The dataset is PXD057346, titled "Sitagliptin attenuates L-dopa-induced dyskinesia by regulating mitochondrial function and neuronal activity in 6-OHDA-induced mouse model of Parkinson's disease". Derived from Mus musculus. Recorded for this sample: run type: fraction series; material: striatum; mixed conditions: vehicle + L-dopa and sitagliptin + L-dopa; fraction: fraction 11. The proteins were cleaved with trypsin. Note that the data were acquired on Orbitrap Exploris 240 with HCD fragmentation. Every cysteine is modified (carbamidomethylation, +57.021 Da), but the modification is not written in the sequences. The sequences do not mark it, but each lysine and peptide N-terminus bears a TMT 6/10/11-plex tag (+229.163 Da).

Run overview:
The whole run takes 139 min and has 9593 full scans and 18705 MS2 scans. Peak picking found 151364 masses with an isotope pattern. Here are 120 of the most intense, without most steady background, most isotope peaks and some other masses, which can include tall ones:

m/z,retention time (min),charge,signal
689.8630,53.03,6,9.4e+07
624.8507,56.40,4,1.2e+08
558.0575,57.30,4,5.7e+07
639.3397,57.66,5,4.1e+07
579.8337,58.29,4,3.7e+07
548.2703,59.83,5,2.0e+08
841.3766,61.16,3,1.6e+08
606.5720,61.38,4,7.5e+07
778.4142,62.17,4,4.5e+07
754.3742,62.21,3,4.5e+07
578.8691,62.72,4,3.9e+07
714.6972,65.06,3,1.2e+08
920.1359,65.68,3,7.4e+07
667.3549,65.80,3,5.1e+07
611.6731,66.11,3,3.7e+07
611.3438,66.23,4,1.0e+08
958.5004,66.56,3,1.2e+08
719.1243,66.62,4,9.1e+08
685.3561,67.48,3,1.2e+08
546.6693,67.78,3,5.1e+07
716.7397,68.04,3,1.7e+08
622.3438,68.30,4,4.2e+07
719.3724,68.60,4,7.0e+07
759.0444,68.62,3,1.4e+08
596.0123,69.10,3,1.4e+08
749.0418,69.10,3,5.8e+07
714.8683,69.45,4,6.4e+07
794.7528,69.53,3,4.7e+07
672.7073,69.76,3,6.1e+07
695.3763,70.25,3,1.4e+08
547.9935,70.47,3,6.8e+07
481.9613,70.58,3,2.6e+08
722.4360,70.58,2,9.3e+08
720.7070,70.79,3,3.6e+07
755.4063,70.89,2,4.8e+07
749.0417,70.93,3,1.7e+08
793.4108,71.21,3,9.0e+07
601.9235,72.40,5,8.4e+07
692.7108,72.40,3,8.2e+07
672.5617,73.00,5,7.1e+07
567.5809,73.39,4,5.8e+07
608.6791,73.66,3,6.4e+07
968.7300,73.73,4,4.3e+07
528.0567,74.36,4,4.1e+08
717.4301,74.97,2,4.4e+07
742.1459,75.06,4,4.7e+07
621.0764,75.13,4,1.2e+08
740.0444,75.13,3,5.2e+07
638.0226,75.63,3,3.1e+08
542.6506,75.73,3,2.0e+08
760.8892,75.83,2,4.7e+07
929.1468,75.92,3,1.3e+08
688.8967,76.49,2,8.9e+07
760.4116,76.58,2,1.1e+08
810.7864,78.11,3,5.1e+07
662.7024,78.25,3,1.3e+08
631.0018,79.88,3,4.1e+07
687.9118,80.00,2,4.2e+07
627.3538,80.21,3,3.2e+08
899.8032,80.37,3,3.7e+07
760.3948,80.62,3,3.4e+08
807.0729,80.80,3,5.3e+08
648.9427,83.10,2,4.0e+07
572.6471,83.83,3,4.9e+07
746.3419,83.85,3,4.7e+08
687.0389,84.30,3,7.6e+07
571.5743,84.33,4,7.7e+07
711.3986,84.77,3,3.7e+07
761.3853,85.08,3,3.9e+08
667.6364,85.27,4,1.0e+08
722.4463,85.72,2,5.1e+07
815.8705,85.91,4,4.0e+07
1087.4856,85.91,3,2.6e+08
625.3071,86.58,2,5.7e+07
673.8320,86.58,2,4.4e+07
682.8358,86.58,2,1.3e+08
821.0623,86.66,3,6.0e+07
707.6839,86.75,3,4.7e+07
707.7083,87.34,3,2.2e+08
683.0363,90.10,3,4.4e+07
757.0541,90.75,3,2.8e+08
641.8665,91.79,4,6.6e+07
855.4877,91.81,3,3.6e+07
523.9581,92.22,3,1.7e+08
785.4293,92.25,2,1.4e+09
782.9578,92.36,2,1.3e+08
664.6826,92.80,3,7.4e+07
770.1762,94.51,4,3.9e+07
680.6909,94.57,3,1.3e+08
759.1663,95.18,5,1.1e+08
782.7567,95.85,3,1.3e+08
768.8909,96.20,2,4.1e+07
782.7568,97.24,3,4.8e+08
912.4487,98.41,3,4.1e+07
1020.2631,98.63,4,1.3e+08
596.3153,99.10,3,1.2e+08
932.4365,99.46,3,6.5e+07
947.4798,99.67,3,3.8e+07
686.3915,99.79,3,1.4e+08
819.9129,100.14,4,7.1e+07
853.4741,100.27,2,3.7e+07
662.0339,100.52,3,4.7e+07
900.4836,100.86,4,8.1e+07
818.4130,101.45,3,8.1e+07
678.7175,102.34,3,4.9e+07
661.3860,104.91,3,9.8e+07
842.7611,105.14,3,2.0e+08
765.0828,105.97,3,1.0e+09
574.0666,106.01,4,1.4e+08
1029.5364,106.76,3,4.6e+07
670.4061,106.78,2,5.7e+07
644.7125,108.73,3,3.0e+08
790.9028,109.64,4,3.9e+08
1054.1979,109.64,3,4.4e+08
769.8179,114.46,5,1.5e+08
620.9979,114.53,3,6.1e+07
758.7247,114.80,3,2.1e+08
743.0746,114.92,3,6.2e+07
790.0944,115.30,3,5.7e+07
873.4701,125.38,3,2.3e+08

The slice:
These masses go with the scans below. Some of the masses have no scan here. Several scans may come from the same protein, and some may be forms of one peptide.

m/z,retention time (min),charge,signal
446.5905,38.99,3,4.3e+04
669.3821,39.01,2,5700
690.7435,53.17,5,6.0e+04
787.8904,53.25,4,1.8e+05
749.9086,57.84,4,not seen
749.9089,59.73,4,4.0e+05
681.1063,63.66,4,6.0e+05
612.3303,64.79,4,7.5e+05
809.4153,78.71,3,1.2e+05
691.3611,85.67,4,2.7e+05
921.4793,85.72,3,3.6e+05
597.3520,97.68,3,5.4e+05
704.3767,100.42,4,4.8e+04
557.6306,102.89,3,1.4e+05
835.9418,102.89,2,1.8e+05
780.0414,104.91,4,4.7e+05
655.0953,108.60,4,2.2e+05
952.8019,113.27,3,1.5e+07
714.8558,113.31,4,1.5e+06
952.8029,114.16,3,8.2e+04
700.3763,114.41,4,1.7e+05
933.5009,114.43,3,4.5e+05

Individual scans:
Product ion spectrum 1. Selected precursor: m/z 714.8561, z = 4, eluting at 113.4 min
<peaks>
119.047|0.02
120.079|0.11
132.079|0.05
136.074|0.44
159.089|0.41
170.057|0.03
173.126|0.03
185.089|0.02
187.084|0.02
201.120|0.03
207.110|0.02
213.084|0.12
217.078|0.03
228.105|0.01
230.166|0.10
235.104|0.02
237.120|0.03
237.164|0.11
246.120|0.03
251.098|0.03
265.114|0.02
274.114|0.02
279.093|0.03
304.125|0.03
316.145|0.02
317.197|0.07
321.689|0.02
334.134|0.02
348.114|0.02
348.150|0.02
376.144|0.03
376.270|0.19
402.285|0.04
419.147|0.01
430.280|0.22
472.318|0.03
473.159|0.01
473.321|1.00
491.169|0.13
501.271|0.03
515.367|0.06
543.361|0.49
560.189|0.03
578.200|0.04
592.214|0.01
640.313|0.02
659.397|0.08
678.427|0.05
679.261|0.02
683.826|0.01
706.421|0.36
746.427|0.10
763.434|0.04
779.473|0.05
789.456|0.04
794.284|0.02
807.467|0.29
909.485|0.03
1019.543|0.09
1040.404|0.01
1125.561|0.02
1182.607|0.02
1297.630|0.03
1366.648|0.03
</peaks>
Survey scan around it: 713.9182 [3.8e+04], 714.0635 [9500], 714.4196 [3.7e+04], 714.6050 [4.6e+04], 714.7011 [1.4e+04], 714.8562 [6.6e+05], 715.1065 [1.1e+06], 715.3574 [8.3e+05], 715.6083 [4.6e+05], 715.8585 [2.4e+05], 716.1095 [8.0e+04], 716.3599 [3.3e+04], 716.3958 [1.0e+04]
Fragment assignments:
  376.270 y1+
  473.321 y2+
  237.164 y2++
  659.397 y3+
  746.427 y4+
  909.485 y5+
  1125.561 y7+
  317.197 b1+
  430.280 b2+
  543.361 b3+
  706.421 b4+
  807.467 b5+
  1019.543 b7+
  1182.607 b8+
  1297.630 b9+
  321.689 y3-NH3++
  789.456 b5-H2O+
  1366.648 b10-H2O+
  402.285 a2+
  515.367 a3+
  678.427 a4+
  779.473 a5+
  173.126 internal SL-CO
  185.089 internal PD-CO
  201.120 internal SL
  207.110 internal SF-CO
  213.084 internal PD
  217.078 internal DT
  235.104 internal SF
  237.120 internal YT-CO
  246.120 internal SW-CO
  251.098 internal YS
  265.114 internal YT
  274.114 internal SW
  279.093 internal DY
  316.145 internal SLD
  376.144 internal PDY
  491.169 internal PDYD
  578.200 internal PDYDS
  120.079 immonium F
  136.074 immonium Y
  159.089 immonium W
  230.166 tag ion
Possible peptides:
1. SLIYTPDYDSFSLDTYSWPK, firm
Protein: NADP-dependent malic enzyme, mitochondrial (Me3, Q8BMF3)

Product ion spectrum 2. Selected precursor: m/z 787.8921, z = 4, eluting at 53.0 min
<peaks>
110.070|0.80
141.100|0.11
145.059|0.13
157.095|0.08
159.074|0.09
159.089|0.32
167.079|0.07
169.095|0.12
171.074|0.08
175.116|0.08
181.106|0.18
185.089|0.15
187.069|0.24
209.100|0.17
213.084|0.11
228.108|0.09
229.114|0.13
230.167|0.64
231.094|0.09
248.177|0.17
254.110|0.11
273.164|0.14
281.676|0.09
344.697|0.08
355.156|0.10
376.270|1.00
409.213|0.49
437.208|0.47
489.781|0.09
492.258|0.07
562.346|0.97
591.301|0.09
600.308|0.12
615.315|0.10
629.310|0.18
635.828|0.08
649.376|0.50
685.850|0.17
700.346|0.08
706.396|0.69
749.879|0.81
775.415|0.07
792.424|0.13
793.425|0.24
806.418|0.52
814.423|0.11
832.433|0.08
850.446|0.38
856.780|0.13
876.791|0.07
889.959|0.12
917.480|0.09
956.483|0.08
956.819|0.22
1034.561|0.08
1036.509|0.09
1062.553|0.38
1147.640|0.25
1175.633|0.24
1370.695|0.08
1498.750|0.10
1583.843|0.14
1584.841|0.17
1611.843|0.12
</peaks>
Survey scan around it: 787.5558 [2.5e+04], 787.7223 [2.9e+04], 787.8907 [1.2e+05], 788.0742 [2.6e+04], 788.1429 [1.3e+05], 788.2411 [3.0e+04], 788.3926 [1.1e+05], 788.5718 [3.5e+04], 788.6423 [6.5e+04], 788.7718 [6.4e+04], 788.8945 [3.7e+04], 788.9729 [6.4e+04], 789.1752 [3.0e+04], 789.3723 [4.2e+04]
Fragment assignments: none
Possible peptides: none found

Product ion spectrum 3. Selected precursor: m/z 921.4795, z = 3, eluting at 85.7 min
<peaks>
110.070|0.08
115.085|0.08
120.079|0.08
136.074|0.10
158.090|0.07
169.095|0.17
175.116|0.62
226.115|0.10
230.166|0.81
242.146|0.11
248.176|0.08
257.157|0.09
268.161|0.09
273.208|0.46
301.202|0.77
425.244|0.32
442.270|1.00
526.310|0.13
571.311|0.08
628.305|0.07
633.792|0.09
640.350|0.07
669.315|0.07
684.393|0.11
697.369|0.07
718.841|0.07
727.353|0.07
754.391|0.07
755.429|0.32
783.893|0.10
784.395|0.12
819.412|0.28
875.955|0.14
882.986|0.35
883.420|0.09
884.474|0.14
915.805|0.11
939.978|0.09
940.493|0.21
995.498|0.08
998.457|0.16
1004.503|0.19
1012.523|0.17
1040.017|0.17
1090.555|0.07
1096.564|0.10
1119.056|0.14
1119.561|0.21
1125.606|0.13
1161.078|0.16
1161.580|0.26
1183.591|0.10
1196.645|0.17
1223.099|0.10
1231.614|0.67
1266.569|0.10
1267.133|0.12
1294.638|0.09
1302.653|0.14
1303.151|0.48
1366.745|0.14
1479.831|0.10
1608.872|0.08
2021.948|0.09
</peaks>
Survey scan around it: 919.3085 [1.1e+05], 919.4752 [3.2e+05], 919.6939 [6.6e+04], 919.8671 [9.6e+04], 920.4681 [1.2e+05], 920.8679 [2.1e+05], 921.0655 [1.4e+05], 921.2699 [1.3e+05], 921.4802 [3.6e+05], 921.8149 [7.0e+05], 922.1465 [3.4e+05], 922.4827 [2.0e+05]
Fragment assignments:
  175.116 y1+
  442.270 y4+
  571.311 y5+
  684.393 y6+
  755.429 y7+
  884.474 y8+
  1012.523 y9+
  1125.606 y10+
  1196.645 y11+
  1366.745 y13+
  1479.831 y14+
  1608.872 y15+
  882.986 y16++
  940.493 y17++
  1090.555 y21++
  1119.056 y22++
  1231.614 y24++
  301.202 b1+
  526.310 b3+
  640.350 b5+
  697.369 b6+
  754.391 b7+
  998.457 b9+
  727.353 b13++
  783.893 b14++
  819.412 b15++
  875.955 b16++
  939.978 b17++
  1004.503 b18++
  1040.017 b19++
  1096.564 b20++
  1161.078 b21++
  158.090 y1-NH3+
  257.157 y2-NH3+
  425.244 y4-NH3+
  995.498 y9-NH3+
  1223.099 y24-NH3++
  1266.569 b11-NH3+
  633.792 b11-NH3++
  718.841 b13-NH3++
  273.208 a1+
  915.805 precursor-NH3+++
  169.095 internal PA
  226.115 internal PQ
  242.146 internal LQ
  268.161 internal PAV
  230.166 tag ion
  784.395 b14++ 13C
  1119.561 y22++ 13C
  1161.580 b21++ 13C
Possible peptides:
1. APQGGGGEDRELGLALQEALEPAVR, firm
Protein: Exosome complex component MTR3 (Exosc6, Q8BTW3)

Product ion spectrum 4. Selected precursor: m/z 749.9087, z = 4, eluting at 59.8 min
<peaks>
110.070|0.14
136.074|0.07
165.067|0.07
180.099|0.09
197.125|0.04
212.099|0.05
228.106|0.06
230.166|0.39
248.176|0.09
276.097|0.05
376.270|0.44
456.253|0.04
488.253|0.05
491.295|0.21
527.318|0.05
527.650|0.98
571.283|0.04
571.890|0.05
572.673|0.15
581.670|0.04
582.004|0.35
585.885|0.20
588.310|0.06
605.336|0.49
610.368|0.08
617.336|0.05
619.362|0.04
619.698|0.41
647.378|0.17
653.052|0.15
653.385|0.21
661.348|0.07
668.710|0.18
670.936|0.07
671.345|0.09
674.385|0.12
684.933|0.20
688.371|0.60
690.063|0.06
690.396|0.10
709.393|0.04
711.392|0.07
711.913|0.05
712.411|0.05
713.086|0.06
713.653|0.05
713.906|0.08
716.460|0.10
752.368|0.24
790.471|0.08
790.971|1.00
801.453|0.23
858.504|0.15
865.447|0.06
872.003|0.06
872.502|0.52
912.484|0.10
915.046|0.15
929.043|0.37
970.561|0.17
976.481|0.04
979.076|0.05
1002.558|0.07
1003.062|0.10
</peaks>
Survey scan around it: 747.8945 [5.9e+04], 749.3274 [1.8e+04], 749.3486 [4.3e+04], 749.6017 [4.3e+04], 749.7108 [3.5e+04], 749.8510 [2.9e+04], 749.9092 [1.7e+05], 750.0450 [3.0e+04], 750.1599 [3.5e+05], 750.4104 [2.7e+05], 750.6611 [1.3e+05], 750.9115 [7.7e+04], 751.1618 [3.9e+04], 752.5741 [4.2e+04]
Fragment assignments:
  376.270 y1+
  491.295 y2+
  605.336 y3+
  752.368 y4+
  865.447 y5+
  716.460 b2+
  585.885 b4++
  684.933 b6++
  790.971 b8++
  527.650 b8+++
  872.502 b9++
  582.004 b9+++
  929.043 b10++
  619.698 b10+++
  1002.558 b11++
  668.710 b11+++
  711.392 b12+++
  588.310 y3-NH3+
  688.371 y4-CH4SO+
  801.453 y5-CH4SO+
  976.481 y6-NH3+
  488.253 y6-H2O++
  276.097 internal M(ox)Q
  136.074 immonium Y
  230.166 tag ion
  1003.062 b11++ 13C
Possible peptides:
1. EKPKPTPDYLM(ox)QLM(ox)NDK, firm
Protein: KH domain-containing RNA-binding protein QKI (Qki, Q9QYS9)

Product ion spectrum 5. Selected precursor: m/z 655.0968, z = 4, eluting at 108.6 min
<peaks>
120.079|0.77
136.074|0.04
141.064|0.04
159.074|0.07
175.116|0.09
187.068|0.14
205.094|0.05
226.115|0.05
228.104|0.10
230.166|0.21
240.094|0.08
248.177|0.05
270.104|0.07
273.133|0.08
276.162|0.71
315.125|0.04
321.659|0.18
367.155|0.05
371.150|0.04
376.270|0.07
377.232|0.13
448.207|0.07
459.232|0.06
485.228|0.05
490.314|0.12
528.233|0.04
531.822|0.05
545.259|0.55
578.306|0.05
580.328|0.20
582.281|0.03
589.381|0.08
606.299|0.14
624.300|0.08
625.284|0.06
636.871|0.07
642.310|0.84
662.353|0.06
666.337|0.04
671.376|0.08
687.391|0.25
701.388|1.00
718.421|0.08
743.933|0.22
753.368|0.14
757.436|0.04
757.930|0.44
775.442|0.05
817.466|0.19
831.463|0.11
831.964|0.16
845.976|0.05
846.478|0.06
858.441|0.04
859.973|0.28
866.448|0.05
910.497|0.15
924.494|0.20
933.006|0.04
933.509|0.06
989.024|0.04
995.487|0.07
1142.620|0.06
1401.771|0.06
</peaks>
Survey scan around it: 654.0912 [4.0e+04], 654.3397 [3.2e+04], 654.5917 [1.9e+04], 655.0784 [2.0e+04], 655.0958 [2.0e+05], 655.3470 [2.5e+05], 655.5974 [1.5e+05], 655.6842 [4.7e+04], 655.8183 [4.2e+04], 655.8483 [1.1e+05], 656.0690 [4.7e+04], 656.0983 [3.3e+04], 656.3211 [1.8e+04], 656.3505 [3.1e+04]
Fragment assignments:
  175.116 y1+
  276.162 y2+
  448.207 y4+
  545.259 y5+
  273.133 y5++
  642.310 y6+
  321.659 y6++
  377.232 b1+
  490.314 b2+
  589.381 b3+
  718.421 b4+
  775.442 b5+
  580.328 b8++
  636.871 b9++
  1401.771 b10+
  701.388 b10++
  757.930 b11++
  831.463 b12++
  859.973 b13++
  924.494 b14++
  528.233 y5-NH3+
  624.300 y6-H2O+
  625.284 y6-NH3+
  757.436 b5-H2O+
  1142.620 b8-NH3+
  159.074 internal EG-CO
  187.068 internal EG
  205.094 internal FG
  226.115 internal QP
  270.104 internal PGD
  315.125 internal GEQ
  367.155 internal PPGD
  371.150 internal PGDT
  120.079 immonium F
  230.166 tag ion
  831.964 b12++ 13C
Possible peptides:
1. FIVEGLRDLELFGEQPPGDTR, good
Protein: STE20-related kinase adapter protein alpha (Strada, Q3UUJ4)

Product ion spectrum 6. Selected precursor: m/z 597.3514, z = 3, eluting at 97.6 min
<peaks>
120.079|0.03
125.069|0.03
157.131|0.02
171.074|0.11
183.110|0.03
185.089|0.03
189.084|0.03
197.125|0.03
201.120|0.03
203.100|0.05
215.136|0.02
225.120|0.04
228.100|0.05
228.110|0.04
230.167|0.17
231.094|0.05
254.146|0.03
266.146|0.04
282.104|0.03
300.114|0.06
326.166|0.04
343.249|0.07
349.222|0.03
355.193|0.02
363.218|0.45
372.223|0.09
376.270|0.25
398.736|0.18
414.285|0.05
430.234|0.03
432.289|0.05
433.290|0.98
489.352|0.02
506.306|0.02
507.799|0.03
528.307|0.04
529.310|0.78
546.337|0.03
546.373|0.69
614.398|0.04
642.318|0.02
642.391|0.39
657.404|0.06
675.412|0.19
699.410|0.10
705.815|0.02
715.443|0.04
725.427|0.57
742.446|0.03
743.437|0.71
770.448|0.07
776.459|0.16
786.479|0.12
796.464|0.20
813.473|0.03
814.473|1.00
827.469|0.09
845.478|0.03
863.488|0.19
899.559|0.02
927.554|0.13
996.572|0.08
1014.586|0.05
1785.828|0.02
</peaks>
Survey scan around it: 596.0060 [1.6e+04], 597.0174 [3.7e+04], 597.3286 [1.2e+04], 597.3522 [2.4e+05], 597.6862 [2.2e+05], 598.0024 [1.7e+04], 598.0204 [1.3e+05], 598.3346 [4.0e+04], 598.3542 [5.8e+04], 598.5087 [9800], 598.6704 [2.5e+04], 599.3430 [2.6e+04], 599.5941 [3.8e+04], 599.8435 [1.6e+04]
Fragment assignments:
  376.270 y1+
  433.290 y2+
  546.373 y3+
  675.412 y4+
  776.459 y5+
  863.488 y6+
  343.249 b1+
  414.285 b2+
  529.310 b3+
  642.391 b4+
  743.437 b5+
  814.473 b6+
  927.554 b7+
  1014.586 b8+
  657.404 y4-H2O+
  845.478 y6-H2O+
  725.427 b5-H2O+
  796.464 b6-H2O+
  996.572 b8-H2O+
  614.398 a4+
  715.443 a5+
  786.479 a6+
  899.559 a7+
  171.074 internal ST-H2O
  183.110 internal IS-H2O
  189.084 internal ST
  197.125 internal IT-H2O
  201.120 internal IS
  203.100 internal TE-CO
  215.136 internal IT
  231.094 internal TE
  230.167 tag ion
Possible peptides:
1. LADITAISTELGK, firm
Protein: Pleckstrin homology domain-containing family M member 2 (Plekhm2, Q80TQ5)

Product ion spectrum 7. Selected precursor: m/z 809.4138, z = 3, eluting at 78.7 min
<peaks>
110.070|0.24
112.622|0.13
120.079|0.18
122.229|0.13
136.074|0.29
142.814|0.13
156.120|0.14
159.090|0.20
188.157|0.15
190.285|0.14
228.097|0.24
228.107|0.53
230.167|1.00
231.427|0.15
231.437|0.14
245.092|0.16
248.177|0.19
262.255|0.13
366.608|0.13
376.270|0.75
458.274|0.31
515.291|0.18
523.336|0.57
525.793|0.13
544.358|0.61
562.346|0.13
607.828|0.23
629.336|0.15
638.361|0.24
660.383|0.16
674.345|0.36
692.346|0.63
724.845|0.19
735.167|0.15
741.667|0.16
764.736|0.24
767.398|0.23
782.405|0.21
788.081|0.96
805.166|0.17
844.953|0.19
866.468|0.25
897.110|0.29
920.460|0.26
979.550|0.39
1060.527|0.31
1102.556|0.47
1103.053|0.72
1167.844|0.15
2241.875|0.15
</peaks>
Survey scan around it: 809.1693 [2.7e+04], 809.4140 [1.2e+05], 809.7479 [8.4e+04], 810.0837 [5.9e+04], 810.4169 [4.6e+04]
Fragment assignments:
  376.270 y1+
  523.336 y2+
  638.361 y3+
  767.398 y4+
  866.468 y5+
  979.550 y6+
  458.274 b2+
  674.345 b4+
  788.081 precursor-CH4SO+++
  120.079 immonium F
  230.167 tag ion
Possible peptides:
1. LDSELRNM(ox)QDLVEDFK, firm
Protein: Keratin, type II cytoskeletal 5 (KRT5, P13647, Homo sapiens) (or a close relative), a common contaminant

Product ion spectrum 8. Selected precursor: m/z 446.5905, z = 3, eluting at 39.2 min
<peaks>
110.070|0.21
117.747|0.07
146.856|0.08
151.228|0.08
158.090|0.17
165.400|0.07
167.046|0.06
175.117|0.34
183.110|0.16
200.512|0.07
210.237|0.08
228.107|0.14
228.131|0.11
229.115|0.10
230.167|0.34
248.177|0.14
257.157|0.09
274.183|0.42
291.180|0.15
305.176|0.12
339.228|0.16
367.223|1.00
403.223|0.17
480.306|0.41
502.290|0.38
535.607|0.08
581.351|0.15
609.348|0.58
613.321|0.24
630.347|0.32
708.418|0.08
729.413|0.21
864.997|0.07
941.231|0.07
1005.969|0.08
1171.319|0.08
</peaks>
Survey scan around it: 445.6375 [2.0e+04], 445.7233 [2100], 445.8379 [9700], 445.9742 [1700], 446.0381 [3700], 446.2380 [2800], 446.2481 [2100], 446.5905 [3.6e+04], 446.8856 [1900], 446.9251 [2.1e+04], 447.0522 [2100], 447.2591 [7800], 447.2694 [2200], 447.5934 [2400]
Fragment assignments:
  175.117 y1+
  274.183 y2+
  403.223 y3+
  502.290 y4+
  630.347 y5+
  729.413 y6+
  367.223 b1+
  480.306 b2+
  609.348 b3+
  305.176 b3++
  708.418 b4+
  158.090 y1-NH3+
  257.157 y2-NH3+
  613.321 y5-NH3+
  339.228 a1+
  581.351 a3+
  228.131 internal VQ
  229.115 internal EV
  110.070 immonium H
  230.167 tag ion
Possible peptides:
1. HLEVQVEVR, firm
Protein: Band 4.1-like protein 2 (Epb41l2, O70318)

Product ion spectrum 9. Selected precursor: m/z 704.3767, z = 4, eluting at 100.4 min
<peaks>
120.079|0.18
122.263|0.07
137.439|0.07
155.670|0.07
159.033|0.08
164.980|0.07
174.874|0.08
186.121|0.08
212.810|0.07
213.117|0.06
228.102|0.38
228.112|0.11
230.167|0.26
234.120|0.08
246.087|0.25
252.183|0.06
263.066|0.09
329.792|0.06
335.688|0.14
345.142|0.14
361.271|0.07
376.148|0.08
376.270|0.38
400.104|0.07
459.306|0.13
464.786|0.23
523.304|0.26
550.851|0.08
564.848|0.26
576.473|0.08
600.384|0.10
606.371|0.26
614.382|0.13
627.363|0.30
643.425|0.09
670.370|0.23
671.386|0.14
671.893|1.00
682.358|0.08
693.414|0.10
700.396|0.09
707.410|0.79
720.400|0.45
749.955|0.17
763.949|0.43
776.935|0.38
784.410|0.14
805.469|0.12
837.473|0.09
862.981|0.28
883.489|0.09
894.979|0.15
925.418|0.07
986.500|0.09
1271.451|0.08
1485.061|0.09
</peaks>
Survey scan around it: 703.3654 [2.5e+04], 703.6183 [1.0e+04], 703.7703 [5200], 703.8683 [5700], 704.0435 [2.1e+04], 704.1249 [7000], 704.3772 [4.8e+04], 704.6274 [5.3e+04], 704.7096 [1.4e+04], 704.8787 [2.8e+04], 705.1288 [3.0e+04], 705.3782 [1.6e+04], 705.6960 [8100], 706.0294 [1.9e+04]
Fragment assignments:
  376.270 y1+
  523.304 y2+
  670.370 y3+
  335.688 y3++
  784.410 y4+
  700.396 b4+
  564.848 b6++
  614.382 b7++
  671.893 b8++
  707.410 b9++
  763.949 b10++
  837.473 b11++
  894.979 b12++
  459.306 y2-CH4SO+
  606.371 y3-CH4SO+
  263.066 internal M(ox)D
  376.148 internal LM(ox)D
  120.079 immonium F
  230.167 tag ion
Possible peptides:
1. VELEAKVDALM(ox)DEINFM(ox)K, firm
Protein: Keratin, type II cytoskeletal 5 (KRT5, P13647, Homo sapiens) (or a close relative), a common contaminant

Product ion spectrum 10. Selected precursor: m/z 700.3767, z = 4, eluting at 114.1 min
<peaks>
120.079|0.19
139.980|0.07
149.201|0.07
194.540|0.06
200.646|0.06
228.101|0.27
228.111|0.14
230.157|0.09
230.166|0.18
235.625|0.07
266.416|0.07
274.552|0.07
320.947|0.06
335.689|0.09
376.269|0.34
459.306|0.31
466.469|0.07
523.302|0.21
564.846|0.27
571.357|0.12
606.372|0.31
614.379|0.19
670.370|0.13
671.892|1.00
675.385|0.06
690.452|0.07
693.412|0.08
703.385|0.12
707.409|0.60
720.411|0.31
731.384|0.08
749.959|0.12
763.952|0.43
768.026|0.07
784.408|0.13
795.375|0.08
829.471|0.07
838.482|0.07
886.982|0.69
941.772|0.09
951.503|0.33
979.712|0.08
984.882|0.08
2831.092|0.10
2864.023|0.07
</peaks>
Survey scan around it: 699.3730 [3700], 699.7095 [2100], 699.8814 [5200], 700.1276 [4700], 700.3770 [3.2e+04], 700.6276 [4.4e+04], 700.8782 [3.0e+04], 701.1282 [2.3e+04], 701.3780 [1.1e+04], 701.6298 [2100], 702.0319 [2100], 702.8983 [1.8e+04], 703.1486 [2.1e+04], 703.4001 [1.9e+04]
Compared with scan 9, this peptide measures about 16.00 Da lighter. Recurring here: scan 9's b8++, b9++, b10++, y1+, y2+, y3+, y3++ and y4+. Moved by the same mass, divided by the ion's charge: that scan's b11++ to 829.471, b12++ to 886.982.
Fragment assignments:
  376.269 y1+
  523.302 y2+
  670.370 y3+
  335.689 y3++
  784.408 y4+
  571.357 b3+
  564.846 b6++
  614.379 b7++
  671.892 b8++
  707.409 b9++
  763.952 b10++
  829.471 b11++
  886.982 b12++
  951.503 b13++
  459.306 y2-CH4SO+
  606.372 y3-CH4SO+
  720.411 y4-CH4SO+
  120.079 immonium F
  230.166 tag ion
Possible peptides:
1. VELEAKVDALMDEINFM(ox)K, firm
Protein: Keratin, type II cytoskeletal 5 (KRT5, P13647, Homo sapiens) (or a close relative), a common contaminant

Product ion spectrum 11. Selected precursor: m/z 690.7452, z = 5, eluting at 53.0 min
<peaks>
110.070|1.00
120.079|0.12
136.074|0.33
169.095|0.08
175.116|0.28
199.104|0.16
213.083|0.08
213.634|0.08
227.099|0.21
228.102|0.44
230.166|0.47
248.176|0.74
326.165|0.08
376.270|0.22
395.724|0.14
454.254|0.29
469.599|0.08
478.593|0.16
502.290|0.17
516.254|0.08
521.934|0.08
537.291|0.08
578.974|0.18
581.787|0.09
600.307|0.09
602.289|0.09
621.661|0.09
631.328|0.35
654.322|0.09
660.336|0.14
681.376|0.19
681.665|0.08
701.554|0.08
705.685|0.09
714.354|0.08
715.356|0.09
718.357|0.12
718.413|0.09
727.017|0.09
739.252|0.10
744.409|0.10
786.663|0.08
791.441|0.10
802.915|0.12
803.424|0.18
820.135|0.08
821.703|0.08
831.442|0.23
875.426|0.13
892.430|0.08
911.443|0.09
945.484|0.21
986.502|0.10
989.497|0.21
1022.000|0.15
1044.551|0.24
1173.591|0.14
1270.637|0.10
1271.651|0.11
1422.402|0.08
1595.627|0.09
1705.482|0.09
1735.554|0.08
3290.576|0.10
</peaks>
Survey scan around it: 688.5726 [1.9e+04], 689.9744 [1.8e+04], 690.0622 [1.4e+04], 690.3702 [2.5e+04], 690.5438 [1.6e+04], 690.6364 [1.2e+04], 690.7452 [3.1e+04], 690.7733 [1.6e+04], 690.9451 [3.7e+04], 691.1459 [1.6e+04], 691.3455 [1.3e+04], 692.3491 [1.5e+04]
Fragment assignments:
  175.116 y1+
  502.290 y4+
  631.328 y5+
  744.409 y6+
  831.442 y7+
  945.484 y8+
  1044.551 y9+
  1173.591 y10+
  1270.637 y11+
  454.254 b2+
  681.376 b4+
  478.593 b8+++
  600.307 b11+++
  727.017 b14+++
  326.165 internal PEV
  110.070 immonium H
  120.079 immonium F
  230.166 tag ion
  1271.651 y11+ 13C
Possible peptides:
1. SHLNHEKEM(ox)FAQDHPEVNSLEEVVR picked at isotope +1, good
Protein: NADP-dependent malic enzyme, mitochondrial (Me3, Q8BMF3)

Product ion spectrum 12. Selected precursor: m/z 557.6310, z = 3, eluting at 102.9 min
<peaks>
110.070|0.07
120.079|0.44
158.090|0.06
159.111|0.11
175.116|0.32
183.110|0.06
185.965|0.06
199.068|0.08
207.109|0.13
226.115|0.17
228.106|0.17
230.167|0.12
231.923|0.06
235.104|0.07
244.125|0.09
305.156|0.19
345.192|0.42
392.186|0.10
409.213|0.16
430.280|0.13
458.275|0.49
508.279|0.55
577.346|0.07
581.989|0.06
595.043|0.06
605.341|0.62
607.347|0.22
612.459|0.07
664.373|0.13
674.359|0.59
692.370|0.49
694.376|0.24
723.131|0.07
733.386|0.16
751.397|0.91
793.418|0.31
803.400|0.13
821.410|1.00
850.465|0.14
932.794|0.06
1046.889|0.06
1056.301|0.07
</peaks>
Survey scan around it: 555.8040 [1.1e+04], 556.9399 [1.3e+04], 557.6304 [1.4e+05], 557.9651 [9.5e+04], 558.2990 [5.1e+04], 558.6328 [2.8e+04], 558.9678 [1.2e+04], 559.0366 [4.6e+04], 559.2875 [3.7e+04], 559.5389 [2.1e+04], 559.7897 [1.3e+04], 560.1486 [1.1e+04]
Fragment assignments:
  175.116 y1+
  409.213 y3+
  508.279 y4+
  607.347 y5+
  694.376 y6+
  751.397 y7+
  850.465 y8+
  345.192 b1+
  458.275 b2+
  605.341 b3+
  692.370 b4+
  821.410 b5+
  158.090 y1-NH3+
  305.156 y2-NH3+
  392.186 y3-NH3+
  733.386 y7-H2O+
  674.359 b4-H2O+
  803.400 b5-H2O+
  430.280 a2+
  577.346 a3+
  664.373 a4+
  793.418 a5+
  207.109 internal FS-CO
  226.115 internal VGS-H2O
  235.104 internal FS
  244.125 internal VGS
  120.079 immonium F
  230.167 tag ion
Possible peptides:
1. DIFSEVGSVVSFR, firm
Protein: Cleavage stimulation factor subunit 2 tau variant (Cstf2t, Q8C7E9)

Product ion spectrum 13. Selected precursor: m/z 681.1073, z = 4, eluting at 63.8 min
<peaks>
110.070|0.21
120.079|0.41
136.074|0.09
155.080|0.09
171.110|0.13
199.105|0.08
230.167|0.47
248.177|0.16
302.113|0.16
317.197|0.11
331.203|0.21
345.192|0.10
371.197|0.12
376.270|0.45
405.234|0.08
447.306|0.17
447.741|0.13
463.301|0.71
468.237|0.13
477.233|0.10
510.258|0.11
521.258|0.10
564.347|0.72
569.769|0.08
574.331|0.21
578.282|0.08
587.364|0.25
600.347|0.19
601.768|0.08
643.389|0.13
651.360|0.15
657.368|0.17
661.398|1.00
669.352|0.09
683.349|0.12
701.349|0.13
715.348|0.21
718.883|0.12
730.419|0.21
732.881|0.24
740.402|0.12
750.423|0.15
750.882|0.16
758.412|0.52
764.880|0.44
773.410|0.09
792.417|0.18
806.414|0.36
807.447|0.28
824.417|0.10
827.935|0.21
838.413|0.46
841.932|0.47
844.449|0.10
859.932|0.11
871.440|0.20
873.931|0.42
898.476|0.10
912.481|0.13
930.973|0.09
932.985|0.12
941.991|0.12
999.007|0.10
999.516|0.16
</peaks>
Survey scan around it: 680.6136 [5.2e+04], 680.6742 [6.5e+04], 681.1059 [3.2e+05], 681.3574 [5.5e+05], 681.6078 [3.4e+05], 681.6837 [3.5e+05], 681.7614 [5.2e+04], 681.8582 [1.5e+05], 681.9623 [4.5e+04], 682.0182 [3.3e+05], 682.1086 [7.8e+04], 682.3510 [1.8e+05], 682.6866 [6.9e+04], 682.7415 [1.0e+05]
Fragment assignments:
  376.270 y1+
  463.301 y2+
  564.347 y3+
  661.398 y4+
  331.203 y4++
  345.192 b1+
  715.348 b10++
  477.233 b10+++
  764.880 b11++
  510.258 b11+++
  838.413 b12++
  873.931 b13++
  643.389 y4-H2O+
  758.412 y5-NH3+
  601.768 b8-NH3++
  317.197 a1+
  171.110 internal PT-CO
  199.105 internal PT
  110.070 immonium H
  120.079 immonium F
  230.167 tag ion
Possible peptides:
1. DM(ox)ASFHERPIVFALSNPTSK, good
Protein: NADP-dependent malic enzyme, mitochondrial (Me3, Q8BMF3)
Likely interfering peptide: AALDGTPGM(ox)IGYGM(ox)AK (3+, m/z 681.68): y2+ 447.306, b4+ 600.347, y4+ 651.360, b5+ 657.368, y6+ 871.440, b8+ 912.481

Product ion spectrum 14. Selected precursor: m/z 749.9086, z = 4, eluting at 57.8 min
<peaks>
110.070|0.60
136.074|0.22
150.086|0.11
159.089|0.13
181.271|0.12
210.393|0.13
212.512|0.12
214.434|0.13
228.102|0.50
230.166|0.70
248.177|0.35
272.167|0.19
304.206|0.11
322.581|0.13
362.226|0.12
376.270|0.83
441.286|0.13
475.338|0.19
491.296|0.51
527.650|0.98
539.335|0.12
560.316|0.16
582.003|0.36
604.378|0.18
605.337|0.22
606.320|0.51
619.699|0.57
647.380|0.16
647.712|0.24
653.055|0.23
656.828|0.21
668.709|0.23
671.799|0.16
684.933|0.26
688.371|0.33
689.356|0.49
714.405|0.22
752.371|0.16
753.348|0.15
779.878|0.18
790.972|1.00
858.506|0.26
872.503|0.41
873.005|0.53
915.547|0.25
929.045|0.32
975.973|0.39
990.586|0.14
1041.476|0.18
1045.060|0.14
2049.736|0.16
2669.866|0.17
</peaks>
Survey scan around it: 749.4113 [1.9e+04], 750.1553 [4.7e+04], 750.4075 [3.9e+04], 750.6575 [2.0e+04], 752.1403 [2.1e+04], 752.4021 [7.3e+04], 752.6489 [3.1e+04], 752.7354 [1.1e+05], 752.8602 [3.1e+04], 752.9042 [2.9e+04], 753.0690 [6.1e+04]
The same precursor as scan 4, but 2 min earlier. Recurring here: that scan's b9+++, b10++, b10+++, b11+++, y1+, y2+, y3+ and y4+.
Fragment assignments:
  376.270 y1+
  491.296 y2+
  605.337 y3+
  752.371 y4+
  684.933 b6++
  790.972 b8++
  527.650 b8+++
  872.503 b9++
  582.003 b9+++
  929.045 b10++
  619.699 b10+++
  668.709 b11+++
  688.371 y4-CH4SO+
  136.074 immonium Y
  230.166 tag ion
  873.005 b9++ 13C
Possible peptides:
1. EKPKPTPDYLM(ox)QLM(ox)NDK, firm
Protein: KH domain-containing RNA-binding protein QKI (Qki, Q9QYS9)

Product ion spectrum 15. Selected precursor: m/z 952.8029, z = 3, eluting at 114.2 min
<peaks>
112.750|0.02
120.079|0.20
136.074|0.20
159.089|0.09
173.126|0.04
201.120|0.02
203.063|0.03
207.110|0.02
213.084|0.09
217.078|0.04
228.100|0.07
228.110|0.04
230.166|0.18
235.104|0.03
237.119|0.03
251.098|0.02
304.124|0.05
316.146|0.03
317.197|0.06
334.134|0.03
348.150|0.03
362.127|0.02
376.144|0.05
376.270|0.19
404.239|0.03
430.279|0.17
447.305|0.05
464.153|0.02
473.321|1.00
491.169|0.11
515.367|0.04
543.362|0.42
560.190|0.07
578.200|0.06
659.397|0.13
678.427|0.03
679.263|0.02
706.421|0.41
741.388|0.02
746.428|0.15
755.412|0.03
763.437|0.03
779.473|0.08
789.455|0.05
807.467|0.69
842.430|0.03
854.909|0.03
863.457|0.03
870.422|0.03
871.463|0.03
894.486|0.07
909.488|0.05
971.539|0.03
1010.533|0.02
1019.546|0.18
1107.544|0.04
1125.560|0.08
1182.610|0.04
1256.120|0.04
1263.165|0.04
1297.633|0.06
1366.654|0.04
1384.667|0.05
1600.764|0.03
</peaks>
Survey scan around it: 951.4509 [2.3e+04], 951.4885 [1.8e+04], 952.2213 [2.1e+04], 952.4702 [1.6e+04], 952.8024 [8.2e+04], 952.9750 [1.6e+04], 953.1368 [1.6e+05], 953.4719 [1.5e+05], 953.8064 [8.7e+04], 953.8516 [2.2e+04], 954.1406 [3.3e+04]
Same neutral mass as scan 1, in a different charge state. The peaks in common include scan 1's b8+, b9+, y1+, y2+, y3+, y4+, y5+ and y7+.
Fragment assignments:
  376.270 y1+
  473.321 y2+
  659.397 y3+
  746.428 y4+
  909.488 y5+
  1010.533 y6+
  1125.560 y7+
  317.197 b1+
  430.279 b2+
  543.362 b3+
  706.421 b4+
  807.467 b5+
  1019.546 b7+
  1182.610 b8+
  1297.633 b9+
  1384.667 b10+
  1107.544 y7-H2O+
  789.455 b5-H2O+
  1366.654 b10-H2O+
  515.367 a3+
  678.427 a4+
  779.473 a5+
  173.126 internal SL-CO
  201.120 internal SL
  203.063 internal DS
  207.110 internal SF-CO
  213.084 internal PD
  217.078 internal DT
  235.104 internal SF
  251.098 internal YS
  316.146 internal SLD
  376.144 internal PDY
  491.169 internal PDYD
  578.200 internal PDYDS
  120.079 immonium F
  136.074 immonium Y
  159.089 immonium W
  230.166 tag ion
Possible peptides:
1. SLIYTPDYDSFSLDTYSWPK, firm
Protein: NADP-dependent malic enzyme, mitochondrial (Me3, Q8BMF3)

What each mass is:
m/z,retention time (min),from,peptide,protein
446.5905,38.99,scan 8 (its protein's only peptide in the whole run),HLEVQVEVR,Epb41l2 (rests on one peptide)
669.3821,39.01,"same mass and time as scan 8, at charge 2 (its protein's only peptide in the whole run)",HLEVQVEVR,Epb41l2 (rests on one peptide)
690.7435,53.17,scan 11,SHLNHEKEM(ox)FAQDHPEVNSLEEVVR picked at isotope +1,Me3
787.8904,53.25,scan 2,unknown,-
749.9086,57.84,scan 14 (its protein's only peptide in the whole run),EKPKPTPDYLM(ox)QLM(ox)NDK,Qki (rests on one peptide)
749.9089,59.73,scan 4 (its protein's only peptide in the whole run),EKPKPTPDYLM(ox)QLM(ox)NDK,Qki (rests on one peptide)
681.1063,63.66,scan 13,DM(ox)ASFHERPIVFALSNPTSK,Me3
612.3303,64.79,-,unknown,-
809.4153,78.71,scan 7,LDSELRNM(ox)QDLVEDFK,"KRT5 of Homo sapiens (or a close relative), a contaminant"
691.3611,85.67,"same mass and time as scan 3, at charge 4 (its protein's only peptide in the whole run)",APQGGGGEDRELGLALQEALEPAVR,Exosc6 (rests on one peptide)
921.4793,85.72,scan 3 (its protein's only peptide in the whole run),APQGGGGEDRELGLALQEALEPAVR,Exosc6 (rests on one peptide)
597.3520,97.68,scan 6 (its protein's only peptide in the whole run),LADITAISTELGK,Plekhm2 (rests on one peptide)
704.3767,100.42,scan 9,VELEAKVDALM(ox)DEINFM(ox)K,"KRT5 of Homo sapiens (or a close relative), a contaminant"
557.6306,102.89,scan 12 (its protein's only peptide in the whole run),DIFSEVGSVVSFR,Cstf2t (rests on one peptide)
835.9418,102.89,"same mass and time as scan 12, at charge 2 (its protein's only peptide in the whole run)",DIFSEVGSVVSFR,Cstf2t (rests on one peptide)
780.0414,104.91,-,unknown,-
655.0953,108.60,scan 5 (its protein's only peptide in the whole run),FIVEGLRDLELFGEQPPGDTR,Strada (rests on one peptide)
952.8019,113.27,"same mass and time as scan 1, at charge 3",SLIYTPDYDSFSLDTYSWPK,Me3
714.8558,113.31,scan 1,SLIYTPDYDSFSLDTYSWPK,Me3
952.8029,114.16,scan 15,SLIYTPDYDSFSLDTYSWPK,Me3
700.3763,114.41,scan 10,VELEAKVDALMDEINFM(ox)K,"KRT5 of Homo sapiens (or a close relative), a contaminant"
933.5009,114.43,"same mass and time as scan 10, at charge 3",VELEAKVDALMDEINFM(ox)K,"KRT5 of Homo sapiens (or a close relative), a contaminant"

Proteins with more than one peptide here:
- Scans 1, 11, 13 and 15: 3 peptides of NADP-dependent malic enzyme, mitochondrial (Me3, Q8BMF3). These scans cover residues 380-404, 428-447 and 577-596 of its 604 residues.
- Scans 7, 9 and 10: 2 peptides of Keratin, type II cytoskeletal 5 (KRT5, P13647, Homo sapiens), a common contaminant. These scans cover residues 240-255 and 287-304 of its 590 residues.